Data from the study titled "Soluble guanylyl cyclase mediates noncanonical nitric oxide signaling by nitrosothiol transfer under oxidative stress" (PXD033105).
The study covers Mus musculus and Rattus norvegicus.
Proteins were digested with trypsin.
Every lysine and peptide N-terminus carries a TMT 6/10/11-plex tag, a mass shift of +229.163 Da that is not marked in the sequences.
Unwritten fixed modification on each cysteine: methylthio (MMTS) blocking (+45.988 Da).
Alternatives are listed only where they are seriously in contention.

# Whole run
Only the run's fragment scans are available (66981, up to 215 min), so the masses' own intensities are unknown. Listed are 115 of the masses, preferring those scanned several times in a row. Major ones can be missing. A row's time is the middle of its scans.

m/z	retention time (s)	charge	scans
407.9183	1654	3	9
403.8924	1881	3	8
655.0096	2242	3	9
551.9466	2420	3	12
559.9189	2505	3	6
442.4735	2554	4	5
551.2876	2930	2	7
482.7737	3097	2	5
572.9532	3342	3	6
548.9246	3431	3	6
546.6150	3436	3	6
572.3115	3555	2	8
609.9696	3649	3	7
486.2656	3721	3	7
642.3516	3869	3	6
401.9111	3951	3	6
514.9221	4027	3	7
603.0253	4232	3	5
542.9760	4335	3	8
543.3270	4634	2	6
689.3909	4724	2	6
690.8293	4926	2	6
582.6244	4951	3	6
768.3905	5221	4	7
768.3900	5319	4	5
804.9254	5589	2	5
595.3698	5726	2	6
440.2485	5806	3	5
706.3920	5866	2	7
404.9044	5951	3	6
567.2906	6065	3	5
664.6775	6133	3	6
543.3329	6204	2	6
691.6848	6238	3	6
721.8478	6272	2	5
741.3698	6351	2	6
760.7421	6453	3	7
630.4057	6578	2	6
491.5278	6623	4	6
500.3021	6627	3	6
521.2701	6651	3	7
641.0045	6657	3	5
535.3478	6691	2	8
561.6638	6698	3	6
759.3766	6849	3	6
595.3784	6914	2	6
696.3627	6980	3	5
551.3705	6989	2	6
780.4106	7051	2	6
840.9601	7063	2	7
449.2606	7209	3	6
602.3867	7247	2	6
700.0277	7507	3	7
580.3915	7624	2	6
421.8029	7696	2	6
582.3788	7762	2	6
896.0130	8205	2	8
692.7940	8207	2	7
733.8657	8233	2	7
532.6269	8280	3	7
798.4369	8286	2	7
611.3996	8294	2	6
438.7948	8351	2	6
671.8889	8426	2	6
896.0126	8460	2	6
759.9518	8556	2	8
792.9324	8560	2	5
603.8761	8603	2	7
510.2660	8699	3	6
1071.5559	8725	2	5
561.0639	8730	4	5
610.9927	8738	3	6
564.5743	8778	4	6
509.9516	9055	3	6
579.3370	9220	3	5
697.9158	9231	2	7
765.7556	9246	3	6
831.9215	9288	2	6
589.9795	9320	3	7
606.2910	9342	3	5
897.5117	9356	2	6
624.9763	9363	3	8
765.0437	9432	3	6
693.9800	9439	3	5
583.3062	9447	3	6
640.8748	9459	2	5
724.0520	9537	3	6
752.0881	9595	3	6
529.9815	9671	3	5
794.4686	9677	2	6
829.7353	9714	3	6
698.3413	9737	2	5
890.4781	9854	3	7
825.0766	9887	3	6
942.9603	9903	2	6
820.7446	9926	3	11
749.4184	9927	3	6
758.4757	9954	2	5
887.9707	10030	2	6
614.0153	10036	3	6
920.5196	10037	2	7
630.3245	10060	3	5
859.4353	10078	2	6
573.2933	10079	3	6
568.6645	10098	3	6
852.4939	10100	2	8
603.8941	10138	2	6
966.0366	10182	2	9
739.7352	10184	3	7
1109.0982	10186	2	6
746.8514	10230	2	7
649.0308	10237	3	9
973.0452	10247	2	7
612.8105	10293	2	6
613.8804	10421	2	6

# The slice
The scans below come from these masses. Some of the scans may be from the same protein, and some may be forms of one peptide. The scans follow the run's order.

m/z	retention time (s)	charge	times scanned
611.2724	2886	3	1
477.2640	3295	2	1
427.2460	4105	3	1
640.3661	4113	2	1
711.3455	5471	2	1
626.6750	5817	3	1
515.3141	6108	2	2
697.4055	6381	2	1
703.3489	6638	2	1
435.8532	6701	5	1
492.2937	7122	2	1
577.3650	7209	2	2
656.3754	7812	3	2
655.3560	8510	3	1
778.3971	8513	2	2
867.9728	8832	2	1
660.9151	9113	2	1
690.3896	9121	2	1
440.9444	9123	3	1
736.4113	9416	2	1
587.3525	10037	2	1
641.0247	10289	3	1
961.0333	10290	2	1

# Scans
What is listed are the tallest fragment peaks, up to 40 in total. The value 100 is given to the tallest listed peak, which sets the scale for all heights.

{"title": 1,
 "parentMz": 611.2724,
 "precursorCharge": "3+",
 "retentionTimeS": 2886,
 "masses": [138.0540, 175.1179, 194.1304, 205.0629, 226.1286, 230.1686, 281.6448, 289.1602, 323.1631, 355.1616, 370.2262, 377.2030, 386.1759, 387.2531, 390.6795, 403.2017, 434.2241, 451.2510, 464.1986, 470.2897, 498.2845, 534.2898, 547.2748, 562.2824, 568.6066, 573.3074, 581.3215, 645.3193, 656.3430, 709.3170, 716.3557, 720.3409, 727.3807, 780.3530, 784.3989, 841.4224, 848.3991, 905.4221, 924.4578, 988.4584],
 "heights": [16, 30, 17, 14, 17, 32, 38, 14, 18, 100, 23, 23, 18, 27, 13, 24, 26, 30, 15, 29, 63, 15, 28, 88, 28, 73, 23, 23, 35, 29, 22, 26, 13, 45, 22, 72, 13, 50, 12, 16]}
Proposed peptide: none found

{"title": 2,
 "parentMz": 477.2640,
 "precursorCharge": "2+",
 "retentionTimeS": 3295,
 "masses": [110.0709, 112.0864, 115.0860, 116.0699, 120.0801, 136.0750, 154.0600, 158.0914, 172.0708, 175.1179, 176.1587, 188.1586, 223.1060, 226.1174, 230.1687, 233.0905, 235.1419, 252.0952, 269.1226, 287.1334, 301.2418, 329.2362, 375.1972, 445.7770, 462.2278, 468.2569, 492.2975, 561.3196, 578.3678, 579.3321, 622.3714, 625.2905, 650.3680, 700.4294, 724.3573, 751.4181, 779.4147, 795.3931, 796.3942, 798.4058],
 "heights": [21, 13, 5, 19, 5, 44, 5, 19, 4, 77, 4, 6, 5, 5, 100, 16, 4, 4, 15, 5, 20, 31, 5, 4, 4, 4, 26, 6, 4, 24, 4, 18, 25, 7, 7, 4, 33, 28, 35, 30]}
Proposed peptide: unidentified

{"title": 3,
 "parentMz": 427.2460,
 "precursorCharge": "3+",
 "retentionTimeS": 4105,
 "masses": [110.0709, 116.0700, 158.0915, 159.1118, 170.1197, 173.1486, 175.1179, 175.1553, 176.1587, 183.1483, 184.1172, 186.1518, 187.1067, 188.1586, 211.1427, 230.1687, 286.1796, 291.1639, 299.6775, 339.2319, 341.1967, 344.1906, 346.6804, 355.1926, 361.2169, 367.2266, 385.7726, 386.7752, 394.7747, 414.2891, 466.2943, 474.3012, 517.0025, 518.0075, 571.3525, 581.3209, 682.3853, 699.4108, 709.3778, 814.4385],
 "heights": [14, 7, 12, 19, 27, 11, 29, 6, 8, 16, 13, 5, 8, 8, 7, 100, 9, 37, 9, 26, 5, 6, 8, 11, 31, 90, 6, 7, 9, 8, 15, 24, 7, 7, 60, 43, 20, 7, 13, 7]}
Proposed peptide: HVDQPLSVR
ID confidence: almost certain, 99%
Peak labels:
* 175.1179 = y1 +R
* 361.2169 = y3 +SV
* 474.3012 = y4 +L
* 571.3525 = y5 +P
* 286.1796 = y5²⁺
* 699.4108 = y6 +Q
* 814.4385 = y7 +D
* 367.2266 = b1 +H
* 184.1172 = b1²⁺
* 466.2943 = b2 +V
* 581.3209 = b3 +D
* 291.1639 = b3²⁺
* 709.3778 = b4 +Q
* 355.1926 = b4²⁺
* 158.0915 = y1-NH3
* 344.1906 = y3-NH3
* 682.3853 = y6-NH3
* 346.6804 = b4-NH3²⁺
* 339.2319 = a1
* 159.1118 = int SV-CO
* 183.1483 = int PL-CO
* 187.1067 = int SV
* 211.1427 = int PL
* 110.0709 = imm. H
* 230.1687 = intact tag

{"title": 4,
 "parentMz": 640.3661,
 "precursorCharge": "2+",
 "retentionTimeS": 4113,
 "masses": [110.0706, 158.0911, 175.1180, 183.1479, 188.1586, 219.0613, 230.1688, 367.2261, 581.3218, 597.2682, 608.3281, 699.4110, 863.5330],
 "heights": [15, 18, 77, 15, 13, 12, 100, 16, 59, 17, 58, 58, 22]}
The same neutral mass as scan 3, at another charge and at about the same time. Recurring here: scan 3's b1, b3, y1 and y6.
Proposed peptide: HVDQPLSVR
ID confidence: highly likely, 90%
Peak labels:
* 175.1180 = y1 +R
* 699.4110 = y6
* 367.2261 = b1 +H
* 581.3218 = b3 +VD
* 158.0911 = y1-NH3
* 110.0706 = imm. H
* 230.1688 = intact tag

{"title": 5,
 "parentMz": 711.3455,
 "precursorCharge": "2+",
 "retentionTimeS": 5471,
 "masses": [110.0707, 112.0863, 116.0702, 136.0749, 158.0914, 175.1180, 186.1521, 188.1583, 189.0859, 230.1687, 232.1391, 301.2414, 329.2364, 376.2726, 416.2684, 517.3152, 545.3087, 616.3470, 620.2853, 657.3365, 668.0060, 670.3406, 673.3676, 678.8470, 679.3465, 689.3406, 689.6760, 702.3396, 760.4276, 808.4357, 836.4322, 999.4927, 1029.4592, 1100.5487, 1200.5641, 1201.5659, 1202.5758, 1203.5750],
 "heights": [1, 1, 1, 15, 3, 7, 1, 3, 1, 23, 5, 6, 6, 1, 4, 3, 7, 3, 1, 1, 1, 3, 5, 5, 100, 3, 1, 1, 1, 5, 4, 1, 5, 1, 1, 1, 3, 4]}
Proposed peptide: VSEAGYYTM(+15.99)R
ID confidence: almost certain, 99%
Peak labels:
* 175.1180 = y1 +R
* 329.2364 = b1 +V
* 416.2684 = b2 +S
* 545.3087 = b3 +E
* 616.3470 = b4 +A
* 673.3676 = b5 +G
* 836.4322 = b6 +Y
* 999.4927 = b7 +Y
* 1100.5487 = b8 +T
* 158.0914 = y1-NH3
* 1029.4592 = y9-CH4SO
* 301.2414 = a1
* 517.3152 = a3
* 808.4357 = a6
* 679.3465 = precursor-CH4SO²⁺
* 702.3396 = precursor-H2O²⁺
* 112.0863 = imm. R-NH3
* 136.0749 = imm. Y
* 230.1687 = intact tag

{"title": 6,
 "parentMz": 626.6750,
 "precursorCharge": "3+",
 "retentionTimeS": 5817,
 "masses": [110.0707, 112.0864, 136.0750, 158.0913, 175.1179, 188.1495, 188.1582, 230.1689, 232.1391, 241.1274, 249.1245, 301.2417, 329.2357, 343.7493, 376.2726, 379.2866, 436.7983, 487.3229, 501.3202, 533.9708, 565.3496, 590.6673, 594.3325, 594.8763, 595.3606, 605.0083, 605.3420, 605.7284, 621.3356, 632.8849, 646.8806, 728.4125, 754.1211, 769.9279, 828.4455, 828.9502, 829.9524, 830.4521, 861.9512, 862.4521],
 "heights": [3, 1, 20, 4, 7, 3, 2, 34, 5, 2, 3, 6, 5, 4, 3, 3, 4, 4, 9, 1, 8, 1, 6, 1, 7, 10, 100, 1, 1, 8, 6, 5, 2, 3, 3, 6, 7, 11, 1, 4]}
Proposed peptide: VKVSEAGYYTM(+15.99)R
ID confidence: almost certain, 99%
Peak labels:
* 175.1179 = y1 +R
* 329.2357 = b1 +V
* 343.7493 = b2²⁺ +K
* 436.7983 = b4²⁺ +VS
* 501.3202 = b5²⁺ +E
* 565.3496 = b7²⁺ +AG
* 646.8806 = b8²⁺ +Y
* 728.4125 = b9²⁺ +Y
* 158.0913 = y1-NH3
* 769.9279 = b10-H2O²⁺
* 301.2417 = a1
* 605.3420 = precursor-CH4SO³⁺
* 112.0864 = imm. R-NH3
* 136.0750 = imm. Y
* 230.1689 = intact tag

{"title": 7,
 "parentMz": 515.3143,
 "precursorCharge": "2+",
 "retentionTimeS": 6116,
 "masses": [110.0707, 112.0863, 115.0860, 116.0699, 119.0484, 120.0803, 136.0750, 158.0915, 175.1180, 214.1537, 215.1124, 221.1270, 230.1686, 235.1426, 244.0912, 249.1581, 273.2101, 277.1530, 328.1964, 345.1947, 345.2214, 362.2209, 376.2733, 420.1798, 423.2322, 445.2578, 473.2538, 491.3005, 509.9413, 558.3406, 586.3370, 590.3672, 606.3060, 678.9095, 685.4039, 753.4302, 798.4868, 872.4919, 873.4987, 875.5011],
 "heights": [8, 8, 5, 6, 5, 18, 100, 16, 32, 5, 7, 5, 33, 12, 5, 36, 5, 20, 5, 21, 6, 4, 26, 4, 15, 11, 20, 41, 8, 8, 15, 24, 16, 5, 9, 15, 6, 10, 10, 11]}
Proposed peptide: DQLVLGR
ID confidence: almost certain, 99%
Peak labels:
* 175.1180 = y1 +R
* 345.2214 = y3 +LG
* 345.1947 = b1 +D
* 473.2538 = b2 +Q
* 586.3370 = b3 +L
* 685.4039 = b4 +V
* 798.4868 = b5 +L
* 158.0915 = y1-NH3
* 215.1124 = y2-NH3
* 328.1964 = y3-NH3
* 445.2578 = a2
* 558.3406 = a3
* 112.0863 = imm. R-NH3
* 230.1686 = intact tag

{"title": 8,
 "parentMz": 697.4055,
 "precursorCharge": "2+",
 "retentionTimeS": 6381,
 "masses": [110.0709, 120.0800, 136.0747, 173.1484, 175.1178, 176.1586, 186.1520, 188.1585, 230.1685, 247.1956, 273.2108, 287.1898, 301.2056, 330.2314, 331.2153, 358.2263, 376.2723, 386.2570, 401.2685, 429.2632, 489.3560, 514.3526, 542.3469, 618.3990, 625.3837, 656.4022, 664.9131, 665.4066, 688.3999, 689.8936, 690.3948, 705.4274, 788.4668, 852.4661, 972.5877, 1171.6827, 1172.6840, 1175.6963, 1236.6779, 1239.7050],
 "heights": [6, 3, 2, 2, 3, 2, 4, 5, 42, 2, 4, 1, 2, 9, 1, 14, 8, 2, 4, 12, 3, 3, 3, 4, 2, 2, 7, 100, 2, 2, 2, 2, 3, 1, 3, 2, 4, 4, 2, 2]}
Proposed peptide: QALM(+15.99)SELK
ID confidence: almost certain, 99%
Peak labels:
* 376.2723 = y1 +K
* 489.3560 = y2 +L
* 618.3990 = y3 +E
* 705.4274 = y4 +S
* 852.4661 = y5 +M(+15.99)
* 358.2263 = b1 +Q
* 429.2632 = b2 +A
* 542.3469 = b3 +L
* 788.4668 = y5-CH4SO
* 972.5877 = y7-CH4SO
* 625.3837 = b4-CH4SO
* 330.2314 = a1
* 401.2685 = a2
* 514.3526 = a3
* 665.4066 = precursor-CH4SO²⁺
* 688.3999 = precursor-H2O²⁺
* 230.1685 = intact tag

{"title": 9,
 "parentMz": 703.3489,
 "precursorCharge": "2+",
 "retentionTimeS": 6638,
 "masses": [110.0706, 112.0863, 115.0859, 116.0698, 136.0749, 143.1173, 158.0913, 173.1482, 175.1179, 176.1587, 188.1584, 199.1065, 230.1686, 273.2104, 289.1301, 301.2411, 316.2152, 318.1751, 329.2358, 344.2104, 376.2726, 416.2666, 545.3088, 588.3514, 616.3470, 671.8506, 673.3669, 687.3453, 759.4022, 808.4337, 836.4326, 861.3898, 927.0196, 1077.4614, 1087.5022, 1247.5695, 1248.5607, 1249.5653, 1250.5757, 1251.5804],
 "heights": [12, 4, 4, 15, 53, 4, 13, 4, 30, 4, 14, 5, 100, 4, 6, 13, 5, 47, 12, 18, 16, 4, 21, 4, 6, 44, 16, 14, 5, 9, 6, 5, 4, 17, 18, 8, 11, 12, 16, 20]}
Compared with scan 5, the neutral mass is about 15.99 Da lighter. Shared peaks include scan 5's b1, b2, b3, b4, b5, b6 and y1.
Proposed peptide: VSEAGYYTMR
ID confidence: almost certain, 99%
Peak labels:
* 175.1179 = y1 +R
* 861.3898 = y7
* 1077.4614 = y9 +SE
* 329.2358 = b1 +V
* 416.2666 = b2 +S
* 545.3088 = b3 +E
* 616.3470 = b4 +A
* 673.3669 = b5 +G
* 836.4326 = b6 +Y
* 158.0913 = y1-NH3
* 289.1301 = y2-NH3
* 301.2411 = a1
* 588.3514 = a4
* 808.4337 = a6
* 112.0863 = imm. R-NH3
* 136.0749 = imm. Y
* 230.1686 = intact tag

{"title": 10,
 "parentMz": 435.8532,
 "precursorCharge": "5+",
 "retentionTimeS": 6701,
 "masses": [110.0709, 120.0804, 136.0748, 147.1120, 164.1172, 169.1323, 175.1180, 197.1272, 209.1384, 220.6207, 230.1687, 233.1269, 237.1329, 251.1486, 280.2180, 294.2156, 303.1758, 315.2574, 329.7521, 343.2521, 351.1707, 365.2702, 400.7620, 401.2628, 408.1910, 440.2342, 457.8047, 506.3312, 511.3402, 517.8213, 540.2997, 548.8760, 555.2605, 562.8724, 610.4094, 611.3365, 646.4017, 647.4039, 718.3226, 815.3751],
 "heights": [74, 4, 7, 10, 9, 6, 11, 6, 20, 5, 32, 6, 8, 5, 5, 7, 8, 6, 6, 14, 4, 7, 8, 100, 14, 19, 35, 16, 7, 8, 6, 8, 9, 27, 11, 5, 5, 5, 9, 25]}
Proposed peptide: KVDIPLHVPYDHQR
ID confidence: almost certain, 99%
Peak labels:
* 175.1180 = y1 +R
* 303.1758 = y2 +Q
* 440.2342 = y3 +H
* 220.6207 = y3²⁺
* 555.2605 = y4 +D
* 718.3226 = y5 +Y
* 815.3751 = y6 +P
* 408.1910 = y6²⁺
* 351.1707 = y8³⁺ +HV
* 294.2156 = b1²⁺ +K
* 401.2628 = b3²⁺ +VD
* 457.8047 = b4²⁺ +I
* 506.3312 = b5²⁺ +P
* 562.8724 = b6²⁺ +L
* 169.1323 = int VP-CO
* 197.1272 = int VP
* 209.1384 = int HV-CO
* 237.1329 = int HV
* 251.1486 = int LH
* 110.0709 = imm. H
* 136.0748 = imm. Y
* 230.1687 = intact tag

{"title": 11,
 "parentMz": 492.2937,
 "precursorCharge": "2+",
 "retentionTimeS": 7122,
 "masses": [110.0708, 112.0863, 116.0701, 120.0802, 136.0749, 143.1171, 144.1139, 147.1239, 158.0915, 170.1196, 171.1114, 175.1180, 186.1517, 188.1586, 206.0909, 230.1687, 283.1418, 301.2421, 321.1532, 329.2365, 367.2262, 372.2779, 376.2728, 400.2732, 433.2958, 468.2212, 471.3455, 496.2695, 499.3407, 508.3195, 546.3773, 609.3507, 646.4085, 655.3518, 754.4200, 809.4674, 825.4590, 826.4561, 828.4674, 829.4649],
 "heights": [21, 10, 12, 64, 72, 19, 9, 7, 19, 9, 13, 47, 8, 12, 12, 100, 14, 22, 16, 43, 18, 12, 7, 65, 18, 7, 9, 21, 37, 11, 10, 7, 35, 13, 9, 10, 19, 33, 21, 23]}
Proposed peptide: no confident match

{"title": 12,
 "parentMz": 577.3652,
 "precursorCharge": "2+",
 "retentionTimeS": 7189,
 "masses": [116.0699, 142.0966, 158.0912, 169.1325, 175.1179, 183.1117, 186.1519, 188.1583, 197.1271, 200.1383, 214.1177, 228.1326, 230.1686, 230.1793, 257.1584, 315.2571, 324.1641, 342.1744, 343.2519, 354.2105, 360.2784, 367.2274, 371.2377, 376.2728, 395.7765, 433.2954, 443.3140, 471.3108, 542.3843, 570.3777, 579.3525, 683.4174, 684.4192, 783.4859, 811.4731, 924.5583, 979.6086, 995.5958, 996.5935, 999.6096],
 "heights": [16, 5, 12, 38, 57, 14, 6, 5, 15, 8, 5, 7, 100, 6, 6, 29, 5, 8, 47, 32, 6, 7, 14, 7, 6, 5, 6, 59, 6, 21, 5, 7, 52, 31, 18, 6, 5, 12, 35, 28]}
Proposed peptide: LQVNVPVR
ID confidence: almost certain, 99%
Peak labels:
* 175.1179 = y1 +R
* 371.2377 = y3 +PV
* 683.4174 = y6 +VNV
* 811.4731 = y7 +Q
* 343.2519 = b1 +L
* 471.3108 = b2 +Q
* 570.3777 = b3 +V
* 684.4192 = b4 +N
* 783.4859 = b5 +V
* 979.6086 = b7 +PV
* 158.0912 = y1-NH3
* 257.1584 = y2-NH3
* 354.2105 = y3-NH3
* 315.2571 = a1
* 443.3140 = a2
* 542.3843 = a3
* 169.1325 = int VP-CO
* 197.1271 = int VP
* 200.1383 = int QV-CO
* 214.1177 = int VN
* 228.1326 = int QV
* 342.1744 = int QVN
* 230.1686 = intact tag

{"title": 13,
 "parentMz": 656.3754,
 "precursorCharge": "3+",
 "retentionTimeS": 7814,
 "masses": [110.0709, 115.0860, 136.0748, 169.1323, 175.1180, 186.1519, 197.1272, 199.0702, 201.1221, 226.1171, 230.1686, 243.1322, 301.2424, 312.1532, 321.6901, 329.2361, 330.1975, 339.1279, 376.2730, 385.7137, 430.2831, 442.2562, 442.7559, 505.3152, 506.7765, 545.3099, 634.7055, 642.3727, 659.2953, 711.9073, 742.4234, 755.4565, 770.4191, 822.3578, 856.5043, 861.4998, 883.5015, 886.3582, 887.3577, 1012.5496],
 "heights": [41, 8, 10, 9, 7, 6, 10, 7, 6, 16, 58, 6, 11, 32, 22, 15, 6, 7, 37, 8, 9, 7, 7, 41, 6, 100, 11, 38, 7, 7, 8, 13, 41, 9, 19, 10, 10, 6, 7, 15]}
Proposed peptide: VTDPQLEVTLHEK
ID confidence: almost certain, 99%
Peak labels:
* 376.2730 = y1 +K
* 505.3152 = y2 +E
* 321.6901 = y3²⁺ +H
* 755.4565 = y4 +L
* 856.5043 = y5 +T
* 711.9073 = y10²⁺
* 329.2361 = b1 +V
* 430.2831 = b2 +T
* 545.3099 = b3 +D
* 770.4191 = b5 +PQ
* 883.5015 = b6 +L
* 1012.5496 = b7 +E
* 301.2424 = a1
* 742.4234 = a5
* 201.1221 = int VT
* 226.1171 = int PQ
* 243.1322 = int LE
* 110.0709 = imm. H
* 230.1686 = intact tag

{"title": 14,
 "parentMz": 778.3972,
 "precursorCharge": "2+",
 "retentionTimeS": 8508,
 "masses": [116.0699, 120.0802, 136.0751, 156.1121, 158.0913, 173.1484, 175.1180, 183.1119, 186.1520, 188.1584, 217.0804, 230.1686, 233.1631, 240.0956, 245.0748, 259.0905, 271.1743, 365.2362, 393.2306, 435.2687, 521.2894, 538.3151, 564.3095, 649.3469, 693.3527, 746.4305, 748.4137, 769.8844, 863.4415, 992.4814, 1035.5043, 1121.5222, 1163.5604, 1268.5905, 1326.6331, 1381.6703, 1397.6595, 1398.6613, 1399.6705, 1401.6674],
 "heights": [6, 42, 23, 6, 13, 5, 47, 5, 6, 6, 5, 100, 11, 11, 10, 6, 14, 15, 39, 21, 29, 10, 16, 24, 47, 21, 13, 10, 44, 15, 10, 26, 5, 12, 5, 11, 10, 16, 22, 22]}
Proposed peptide: YQQVDEEFLR
ID confidence: almost certain, 99%
Peak labels:
* 175.1180 = y1 +R
* 435.2687 = y3 +FL
* 564.3095 = y4 +E
* 693.3527 = y5 +E
* 1035.5043 = y8 +QVD
* 1163.5604 = y9 +Q
* 393.2306 = b1 +Y
* 521.2894 = b2 +Q
* 649.3469 = b3 +Q
* 748.4137 = b4 +V
* 863.4415 = b5 +D
* 992.4814 = b6 +E
* 1121.5222 = b7 +E
* 1268.5905 = b8 +F
* 1381.6703 = b9 +L
* 158.0913 = y1-NH3
* 271.1743 = y2-NH3
* 365.2362 = a1
* 769.8844 = precursor-NH3²⁺
* 217.0804 = int DE-CO
* 245.0748 = int DE
* 259.0905 = int EE
* 120.0802 = imm. F
* 136.0751 = imm. Y
* 230.1686 = intact tag

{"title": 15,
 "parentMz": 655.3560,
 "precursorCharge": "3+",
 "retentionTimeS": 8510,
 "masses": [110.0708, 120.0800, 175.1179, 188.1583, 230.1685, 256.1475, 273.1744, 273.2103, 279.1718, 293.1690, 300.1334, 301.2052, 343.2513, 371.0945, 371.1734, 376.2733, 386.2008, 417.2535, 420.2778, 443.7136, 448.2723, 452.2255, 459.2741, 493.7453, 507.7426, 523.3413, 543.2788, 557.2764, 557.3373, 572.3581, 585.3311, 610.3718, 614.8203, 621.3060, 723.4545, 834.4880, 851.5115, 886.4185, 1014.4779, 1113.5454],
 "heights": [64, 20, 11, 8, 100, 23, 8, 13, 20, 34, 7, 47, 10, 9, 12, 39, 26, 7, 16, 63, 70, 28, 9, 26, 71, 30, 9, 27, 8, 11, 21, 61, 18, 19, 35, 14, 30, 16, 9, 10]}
Proposed peptide: AFHADDQVQLSFK
ID confidence: almost certain, 99%
Peak labels:
* 376.2733 = y1 +K
* 523.3413 = y2 +F
* 610.3718 = y3 +S
* 723.4545 = y4 +L
* 851.5115 = y5 +Q
* 301.2052 = b1 +A
* 448.2723 = b2 +F
* 585.3311 = b3 +H
* 293.1690 = b3²⁺
* 386.2008 = b5²⁺ +AD
* 886.4185 = b6 +D
* 443.7136 = b6²⁺
* 1014.4779 = b7 +Q
* 507.7426 = b7²⁺
* 1113.5454 = b8 +V
* 557.2764 = b8²⁺
* 621.3060 = b9²⁺ +Q
* 834.4880 = y5-NH3
* 417.2535 = y5-H2O²⁺
* 273.2103 = a1
* 420.2778 = a2
* 557.3373 = a3
* 110.0708 = imm. H
* 120.0800 = imm. F
* 230.1685 = intact tag

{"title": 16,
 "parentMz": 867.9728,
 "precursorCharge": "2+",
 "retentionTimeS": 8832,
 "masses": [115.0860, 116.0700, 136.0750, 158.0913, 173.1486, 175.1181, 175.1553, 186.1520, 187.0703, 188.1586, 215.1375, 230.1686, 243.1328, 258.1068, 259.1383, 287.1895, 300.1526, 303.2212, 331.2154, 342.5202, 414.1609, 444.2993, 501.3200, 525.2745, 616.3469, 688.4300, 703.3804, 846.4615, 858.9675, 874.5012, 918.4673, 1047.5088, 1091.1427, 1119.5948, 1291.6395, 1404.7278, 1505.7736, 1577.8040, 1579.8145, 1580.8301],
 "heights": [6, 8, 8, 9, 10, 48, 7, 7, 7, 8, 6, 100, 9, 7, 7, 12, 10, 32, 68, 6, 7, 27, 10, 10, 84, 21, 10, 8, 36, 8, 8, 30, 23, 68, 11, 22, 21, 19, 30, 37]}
Proposed peptide: TLGDSSAGELVLSTR
ID confidence: highly likely, 85%
Other contenders: TLGDSGASELVLSTR - less likely, 10%
Peak labels, taking the likeliest candidate:
* 175.1181 = y1 +R
* 688.4300 = y6
* 874.5012 = y8 +GE
* 1119.5948 = y11 +SSA
* 1291.6395 = y13 +GD
* 1404.7278 = y14 +L
* 331.2154 = b1 +T
* 444.2993 = b2 +L
* 501.3200 = b3 +G
* 616.3469 = b4 +D
* 703.3804 = b5 +S
* 918.4673 = b8 +SAG
* 1047.5088 = b9 +E
* 158.0913 = y1-NH3
* 259.1383 = y2-NH3
* 303.2212 = a1
* 858.9675 = precursor-H2O²⁺
* 187.0703 = int GE
* 215.1375 = int EL-CO
* 243.1328 = int EL
* 258.1068 = int AGE
* 300.1526 = int GEL
* 230.1686 = intact tag

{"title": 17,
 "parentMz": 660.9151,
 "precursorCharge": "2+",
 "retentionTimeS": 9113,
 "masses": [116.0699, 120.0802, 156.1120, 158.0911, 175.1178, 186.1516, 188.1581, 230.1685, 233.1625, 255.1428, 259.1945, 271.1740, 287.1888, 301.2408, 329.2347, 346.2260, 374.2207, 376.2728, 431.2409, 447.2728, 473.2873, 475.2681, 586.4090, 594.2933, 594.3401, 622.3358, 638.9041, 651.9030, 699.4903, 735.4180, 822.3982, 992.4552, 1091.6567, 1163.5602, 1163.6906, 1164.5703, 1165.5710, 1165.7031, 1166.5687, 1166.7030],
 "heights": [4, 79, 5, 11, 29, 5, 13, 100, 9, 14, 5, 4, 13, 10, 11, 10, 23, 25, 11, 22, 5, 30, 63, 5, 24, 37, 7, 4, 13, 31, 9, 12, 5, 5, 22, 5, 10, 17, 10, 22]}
Proposed peptide: GSTFLPLK
ID confidence: almost certain, 99%
Peak labels:
* 376.2728 = y1 +K
* 586.4090 = y3 +PL
* 699.4903 = y4 +L
* 287.1888 = b1 +G
* 374.2207 = b2 +S
* 475.2681 = b3 +T
* 622.3358 = b4 +F
* 735.4180 = b5 +L
* 259.1945 = a1
* 346.2260 = a2
* 447.2728 = a3
* 594.3401 = a4
* 651.9030 = precursor-H2O²⁺
* 120.0802 = imm. F
* 230.1685 = intact tag

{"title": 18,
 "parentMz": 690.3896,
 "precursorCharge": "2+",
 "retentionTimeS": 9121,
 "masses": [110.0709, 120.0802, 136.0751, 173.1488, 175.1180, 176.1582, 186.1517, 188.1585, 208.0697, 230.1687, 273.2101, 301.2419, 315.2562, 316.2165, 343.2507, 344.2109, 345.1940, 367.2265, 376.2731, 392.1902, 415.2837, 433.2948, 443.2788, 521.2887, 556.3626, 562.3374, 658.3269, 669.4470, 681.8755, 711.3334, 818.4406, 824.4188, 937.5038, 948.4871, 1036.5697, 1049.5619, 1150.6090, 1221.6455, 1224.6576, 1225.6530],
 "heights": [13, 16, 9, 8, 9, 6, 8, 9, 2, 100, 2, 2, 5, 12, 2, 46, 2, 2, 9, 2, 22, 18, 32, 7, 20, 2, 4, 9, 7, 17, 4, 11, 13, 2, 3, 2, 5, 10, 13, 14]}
Proposed peptide: NVLICEGK
ID confidence: almost certain, 99%
Peak labels:
* 376.2731 = y1 +K
* 433.2948 = y2 +G
* 562.3374 = y3 +E
* 711.3334 = y4 +C
* 824.4188 = y5 +I
* 937.5038 = y6 +L
* 1036.5697 = y7 +V
* 344.2109 = b1 +N
* 443.2788 = b2 +V
* 556.3626 = b3 +L
* 669.4470 = b4 +I
* 818.4406 = b5 +C
* 316.2165 = a1
* 415.2837 = a2
* 681.8755 = precursor-NH3²⁺
* 230.1687 = intact tag

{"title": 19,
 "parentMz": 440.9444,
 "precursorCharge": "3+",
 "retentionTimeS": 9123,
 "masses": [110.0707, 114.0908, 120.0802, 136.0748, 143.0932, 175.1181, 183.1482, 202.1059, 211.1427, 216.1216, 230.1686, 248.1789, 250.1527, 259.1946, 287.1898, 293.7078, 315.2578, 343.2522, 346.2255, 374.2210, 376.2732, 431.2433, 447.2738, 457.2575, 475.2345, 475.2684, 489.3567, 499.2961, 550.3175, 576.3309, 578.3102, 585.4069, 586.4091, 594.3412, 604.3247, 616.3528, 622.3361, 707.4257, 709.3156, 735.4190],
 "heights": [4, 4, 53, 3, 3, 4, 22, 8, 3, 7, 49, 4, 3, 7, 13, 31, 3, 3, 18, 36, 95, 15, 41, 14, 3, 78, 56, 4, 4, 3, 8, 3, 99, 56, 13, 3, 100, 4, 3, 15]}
The same neutral mass as scan 17, at another charge and at about the same time. The peaks in common include that scan's b1, b2, b3, b4, b5, y1 and y3.
Proposed peptide: GSTFLPLK
ID confidence: almost certain, 99%
Peak labels:
* 376.2732 = y1 +K
* 489.3567 = y2 +L
* 586.4091 = y3 +P
* 293.7078 = y3²⁺
* 287.1898 = b1 +G
* 374.2210 = b2 +S
* 475.2684 = b3 +T
* 622.3361 = b4 +F
* 735.4190 = b5 +L
* 457.2575 = b3-H2O
* 604.3247 = b4-H2O
* 259.1946 = a1
* 346.2255 = a2
* 447.2738 = a3
* 594.3412 = a4
* 707.4257 = a5
* 183.1482 = int LP-CO
* 211.1427 = int LP
* 120.0802 = imm. F
* 230.1686 = intact tag

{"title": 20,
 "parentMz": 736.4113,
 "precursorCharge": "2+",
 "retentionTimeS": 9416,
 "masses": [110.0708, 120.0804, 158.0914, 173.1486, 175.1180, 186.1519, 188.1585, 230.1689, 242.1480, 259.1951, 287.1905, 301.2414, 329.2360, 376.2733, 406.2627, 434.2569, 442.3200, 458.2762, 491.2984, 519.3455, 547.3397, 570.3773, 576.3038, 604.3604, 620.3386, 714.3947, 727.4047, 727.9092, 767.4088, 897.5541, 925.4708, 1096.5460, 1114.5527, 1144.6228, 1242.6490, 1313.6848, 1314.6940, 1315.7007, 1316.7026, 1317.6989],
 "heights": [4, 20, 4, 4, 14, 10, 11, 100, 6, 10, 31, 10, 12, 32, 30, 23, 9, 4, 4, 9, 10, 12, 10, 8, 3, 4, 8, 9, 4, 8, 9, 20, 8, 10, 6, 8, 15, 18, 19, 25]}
Proposed peptide: GFIGTFEDK
ID confidence: almost certain, 99%
Peak labels:
* 376.2733 = y1 +K
* 491.2984 = y2 +D
* 620.3386 = y3 +E
* 767.4088 = y4 +F
* 925.4708 = y6 +GT
* 287.1905 = b1 +G
* 434.2569 = b2 +F
* 547.3397 = b3 +I
* 604.3604 = b4 +G
* 1096.5460 = b8
* 259.1951 = a1
* 406.2627 = a2
* 519.3455 = a3
* 727.4047 = precursor-H2O²⁺
* 120.0804 = imm. F
* 230.1689 = intact tag
* 727.9092 = precursor-H2O²⁺ iso1

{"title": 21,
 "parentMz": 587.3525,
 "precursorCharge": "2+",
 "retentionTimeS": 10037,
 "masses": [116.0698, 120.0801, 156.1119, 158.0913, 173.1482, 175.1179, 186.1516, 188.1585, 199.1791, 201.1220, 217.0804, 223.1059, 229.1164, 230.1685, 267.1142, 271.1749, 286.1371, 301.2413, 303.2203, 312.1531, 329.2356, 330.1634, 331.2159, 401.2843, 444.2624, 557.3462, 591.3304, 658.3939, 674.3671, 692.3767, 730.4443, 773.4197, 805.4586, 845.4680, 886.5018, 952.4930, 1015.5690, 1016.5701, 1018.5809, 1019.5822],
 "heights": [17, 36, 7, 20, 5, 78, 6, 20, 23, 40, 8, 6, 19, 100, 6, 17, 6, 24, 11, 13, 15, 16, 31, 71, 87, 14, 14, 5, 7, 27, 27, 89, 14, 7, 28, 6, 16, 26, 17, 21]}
Proposed peptide: VDITDLIR
ID confidence: almost certain, 99%
Peak labels:
* 175.1179 = y1 +R
* 401.2843 = y3 +LI
* 730.4443 = y6 +ITD
* 845.4680 = y7 +D
* 329.2356 = b1 +V
* 444.2624 = b2 +D
* 557.3462 = b3 +I
* 658.3939 = b4 +T
* 773.4197 = b5 +D
* 886.5018 = b6 +L
* 158.0913 = y1-NH3
* 271.1749 = y2-NH3
* 301.2413 = a1
* 201.1220 = int DI-CO
* 217.0804 = int TD
* 229.1164 = int DI
* 312.1531 = int DIT-H2O
* 330.1634 = int DIT
* 230.1685 = intact tag

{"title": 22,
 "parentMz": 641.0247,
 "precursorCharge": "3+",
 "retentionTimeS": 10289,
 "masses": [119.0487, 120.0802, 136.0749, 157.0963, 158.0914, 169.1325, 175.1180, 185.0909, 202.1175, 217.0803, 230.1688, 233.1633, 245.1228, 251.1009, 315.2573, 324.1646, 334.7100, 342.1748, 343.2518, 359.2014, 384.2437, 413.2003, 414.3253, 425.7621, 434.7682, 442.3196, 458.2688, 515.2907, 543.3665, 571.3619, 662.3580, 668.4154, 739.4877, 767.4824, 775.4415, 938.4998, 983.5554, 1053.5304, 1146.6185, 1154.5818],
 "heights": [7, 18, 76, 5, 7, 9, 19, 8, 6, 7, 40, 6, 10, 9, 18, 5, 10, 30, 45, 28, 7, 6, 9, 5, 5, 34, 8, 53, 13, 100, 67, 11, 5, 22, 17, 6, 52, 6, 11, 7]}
Proposed peptide: LVEPVTDYLFGVPSR
ID confidence: almost certain, 99%
Peak labels:
* 175.1180 = y1 +R
* 359.2014 = y3 +PS
* 458.2688 = y4 +V
* 515.2907 = y5 +G
* 662.3580 = y6 +F
* 775.4415 = y7 +L
* 938.4998 = y8 +Y
* 1053.5304 = y9 +D
* 1154.5818 = y10 +T
* 343.2518 = b1 +L
* 442.3196 = b2 +V
* 571.3619 = b3 +E
* 668.4154 = b4 +P
* 767.4824 = b5 +V
* 983.5554 = b7 +TD
* 1146.6185 = b8 +Y
* 158.0914 = y1-NH3
* 245.1228 = y2-NH3
* 342.1748 = y3-NH3
* 315.2573 = a1
* 414.3253 = a2
* 543.3665 = a3
* 739.4877 = a5
* 157.0963 = int GV
* 185.0909 = int PS
* 217.0803 = int TD
* 413.2003 = int PVTD
* 120.0802 = imm. F
* 136.0749 = imm. Y
* 230.1688 = intact tag

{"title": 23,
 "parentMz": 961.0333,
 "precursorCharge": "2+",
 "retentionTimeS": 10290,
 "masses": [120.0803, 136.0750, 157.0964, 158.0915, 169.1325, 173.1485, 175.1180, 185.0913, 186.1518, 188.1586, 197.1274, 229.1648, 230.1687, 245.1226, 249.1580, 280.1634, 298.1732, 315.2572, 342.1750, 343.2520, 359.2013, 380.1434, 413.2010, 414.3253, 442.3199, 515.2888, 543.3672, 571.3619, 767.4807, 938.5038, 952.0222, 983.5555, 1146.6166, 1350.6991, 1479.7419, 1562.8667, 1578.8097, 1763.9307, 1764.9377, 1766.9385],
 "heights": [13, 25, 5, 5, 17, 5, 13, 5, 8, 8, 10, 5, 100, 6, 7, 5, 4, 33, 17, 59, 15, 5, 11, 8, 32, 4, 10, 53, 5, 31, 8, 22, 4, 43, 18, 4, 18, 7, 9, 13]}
Same neutral mass as scan 22, in a different charge state and at about the same time. The peaks in common include that scan's b3, b5, b7, b8, y1, y3, y5 and y8.
Proposed peptide: LVEPVTDYLFGVPSR
ID confidence: almost certain, 99%
Peak labels:
* 175.1180 = y1 +R
* 359.2013 = y3 +PS
* 515.2888 = y5 +GV
* 938.5038 = y8 +YLF
* 1350.6991 = y12
* 1479.7419 = y13 +E
* 1578.8097 = y14 +V
* 343.2520 = b1 +L
* 442.3199 = b2 +V
* 571.3619 = b3 +E
* 767.4807 = b5 +PV
* 983.5555 = b7 +TD
* 1146.6166 = b8 +Y
* 1562.8667 = b12
* 158.0915 = y1-NH3
* 245.1226 = y2-NH3
* 342.1750 = y3-NH3
* 315.2572 = a1
* 414.3253 = a2
* 543.3672 = a3
* 952.0222 = precursor-H2O²⁺
* 157.0964 = int GV
* 169.1325 = int PV-CO
* 185.0913 = int PS
* 197.1274 = int PV
* 280.1634 = int PVT-H2O
* 298.1732 = int PVT
* 380.1434 = int TDY
* 413.2010 = int PVTD
* 120.0803 = imm. F
* 136.0750 = imm. Y
* 230.1687 = intact tag

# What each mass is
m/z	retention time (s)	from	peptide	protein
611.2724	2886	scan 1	unassigned	-
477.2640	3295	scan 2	unassigned	-
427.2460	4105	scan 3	HVDQPLSVR	Pdgfrb
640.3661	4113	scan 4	HVDQPLSVR	Pdgfrb
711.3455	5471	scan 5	VSEAGYYTM(+15.99)R	Pdgfrb
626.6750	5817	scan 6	VKVSEAGYYTM(+15.99)R	Pdgfrb
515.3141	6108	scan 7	DQLVLGR	Pdgfrb (or a close relative)
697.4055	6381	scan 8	QALM(+15.99)SELK	Pdgfrb (or a close relative)
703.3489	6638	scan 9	VSEAGYYTMR	Pdgfrb
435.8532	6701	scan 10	KVDIPLHVPYDHQR	Pdgfrb
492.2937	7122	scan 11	unassigned	-
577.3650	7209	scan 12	LQVNVPVR	Pdgfrb
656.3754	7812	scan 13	VTDPQLEVTLHEK	Pdgfrb
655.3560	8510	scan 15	AFHADDQVQLSFK	Pdgfrb
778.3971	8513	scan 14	YQQVDEEFLR	Pdgfrb
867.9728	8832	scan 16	TLGDSSAGELVLSTR	Pdgfrb
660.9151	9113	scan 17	GSTFLPLK	Pdgfrb
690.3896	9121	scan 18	NVLICEGK	Pdgfrb
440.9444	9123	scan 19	GSTFLPLK	Pdgfrb
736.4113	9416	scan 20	GFIGTFEDK	Pdgfrb
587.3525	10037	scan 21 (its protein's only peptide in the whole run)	VDITDLIR	Tbc1d8b (rests on one peptide)
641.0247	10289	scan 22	LVEPVTDYLFGVPSR	Pdgfrb
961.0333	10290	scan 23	LVEPVTDYLFGVPSR	Pdgfrb

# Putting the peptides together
- Scans 3, 4, 5, 6, 7, 8, 9, 10, 12, 13, 14, 15, 16, 17, 18, 19, 20, 22 and 23: 15 peptides of Platelet-derived growth factor receptor beta (Pdgfrb, Q05030, Rattus norvegicus). These scans cover residues 150-185, 256-270, 355-369, 385-417, 498-506, 597-603, 645-652, 830-837, 860-867 and 969-978 of its 1097 residues. 2 of the peptides could also come from a close relative.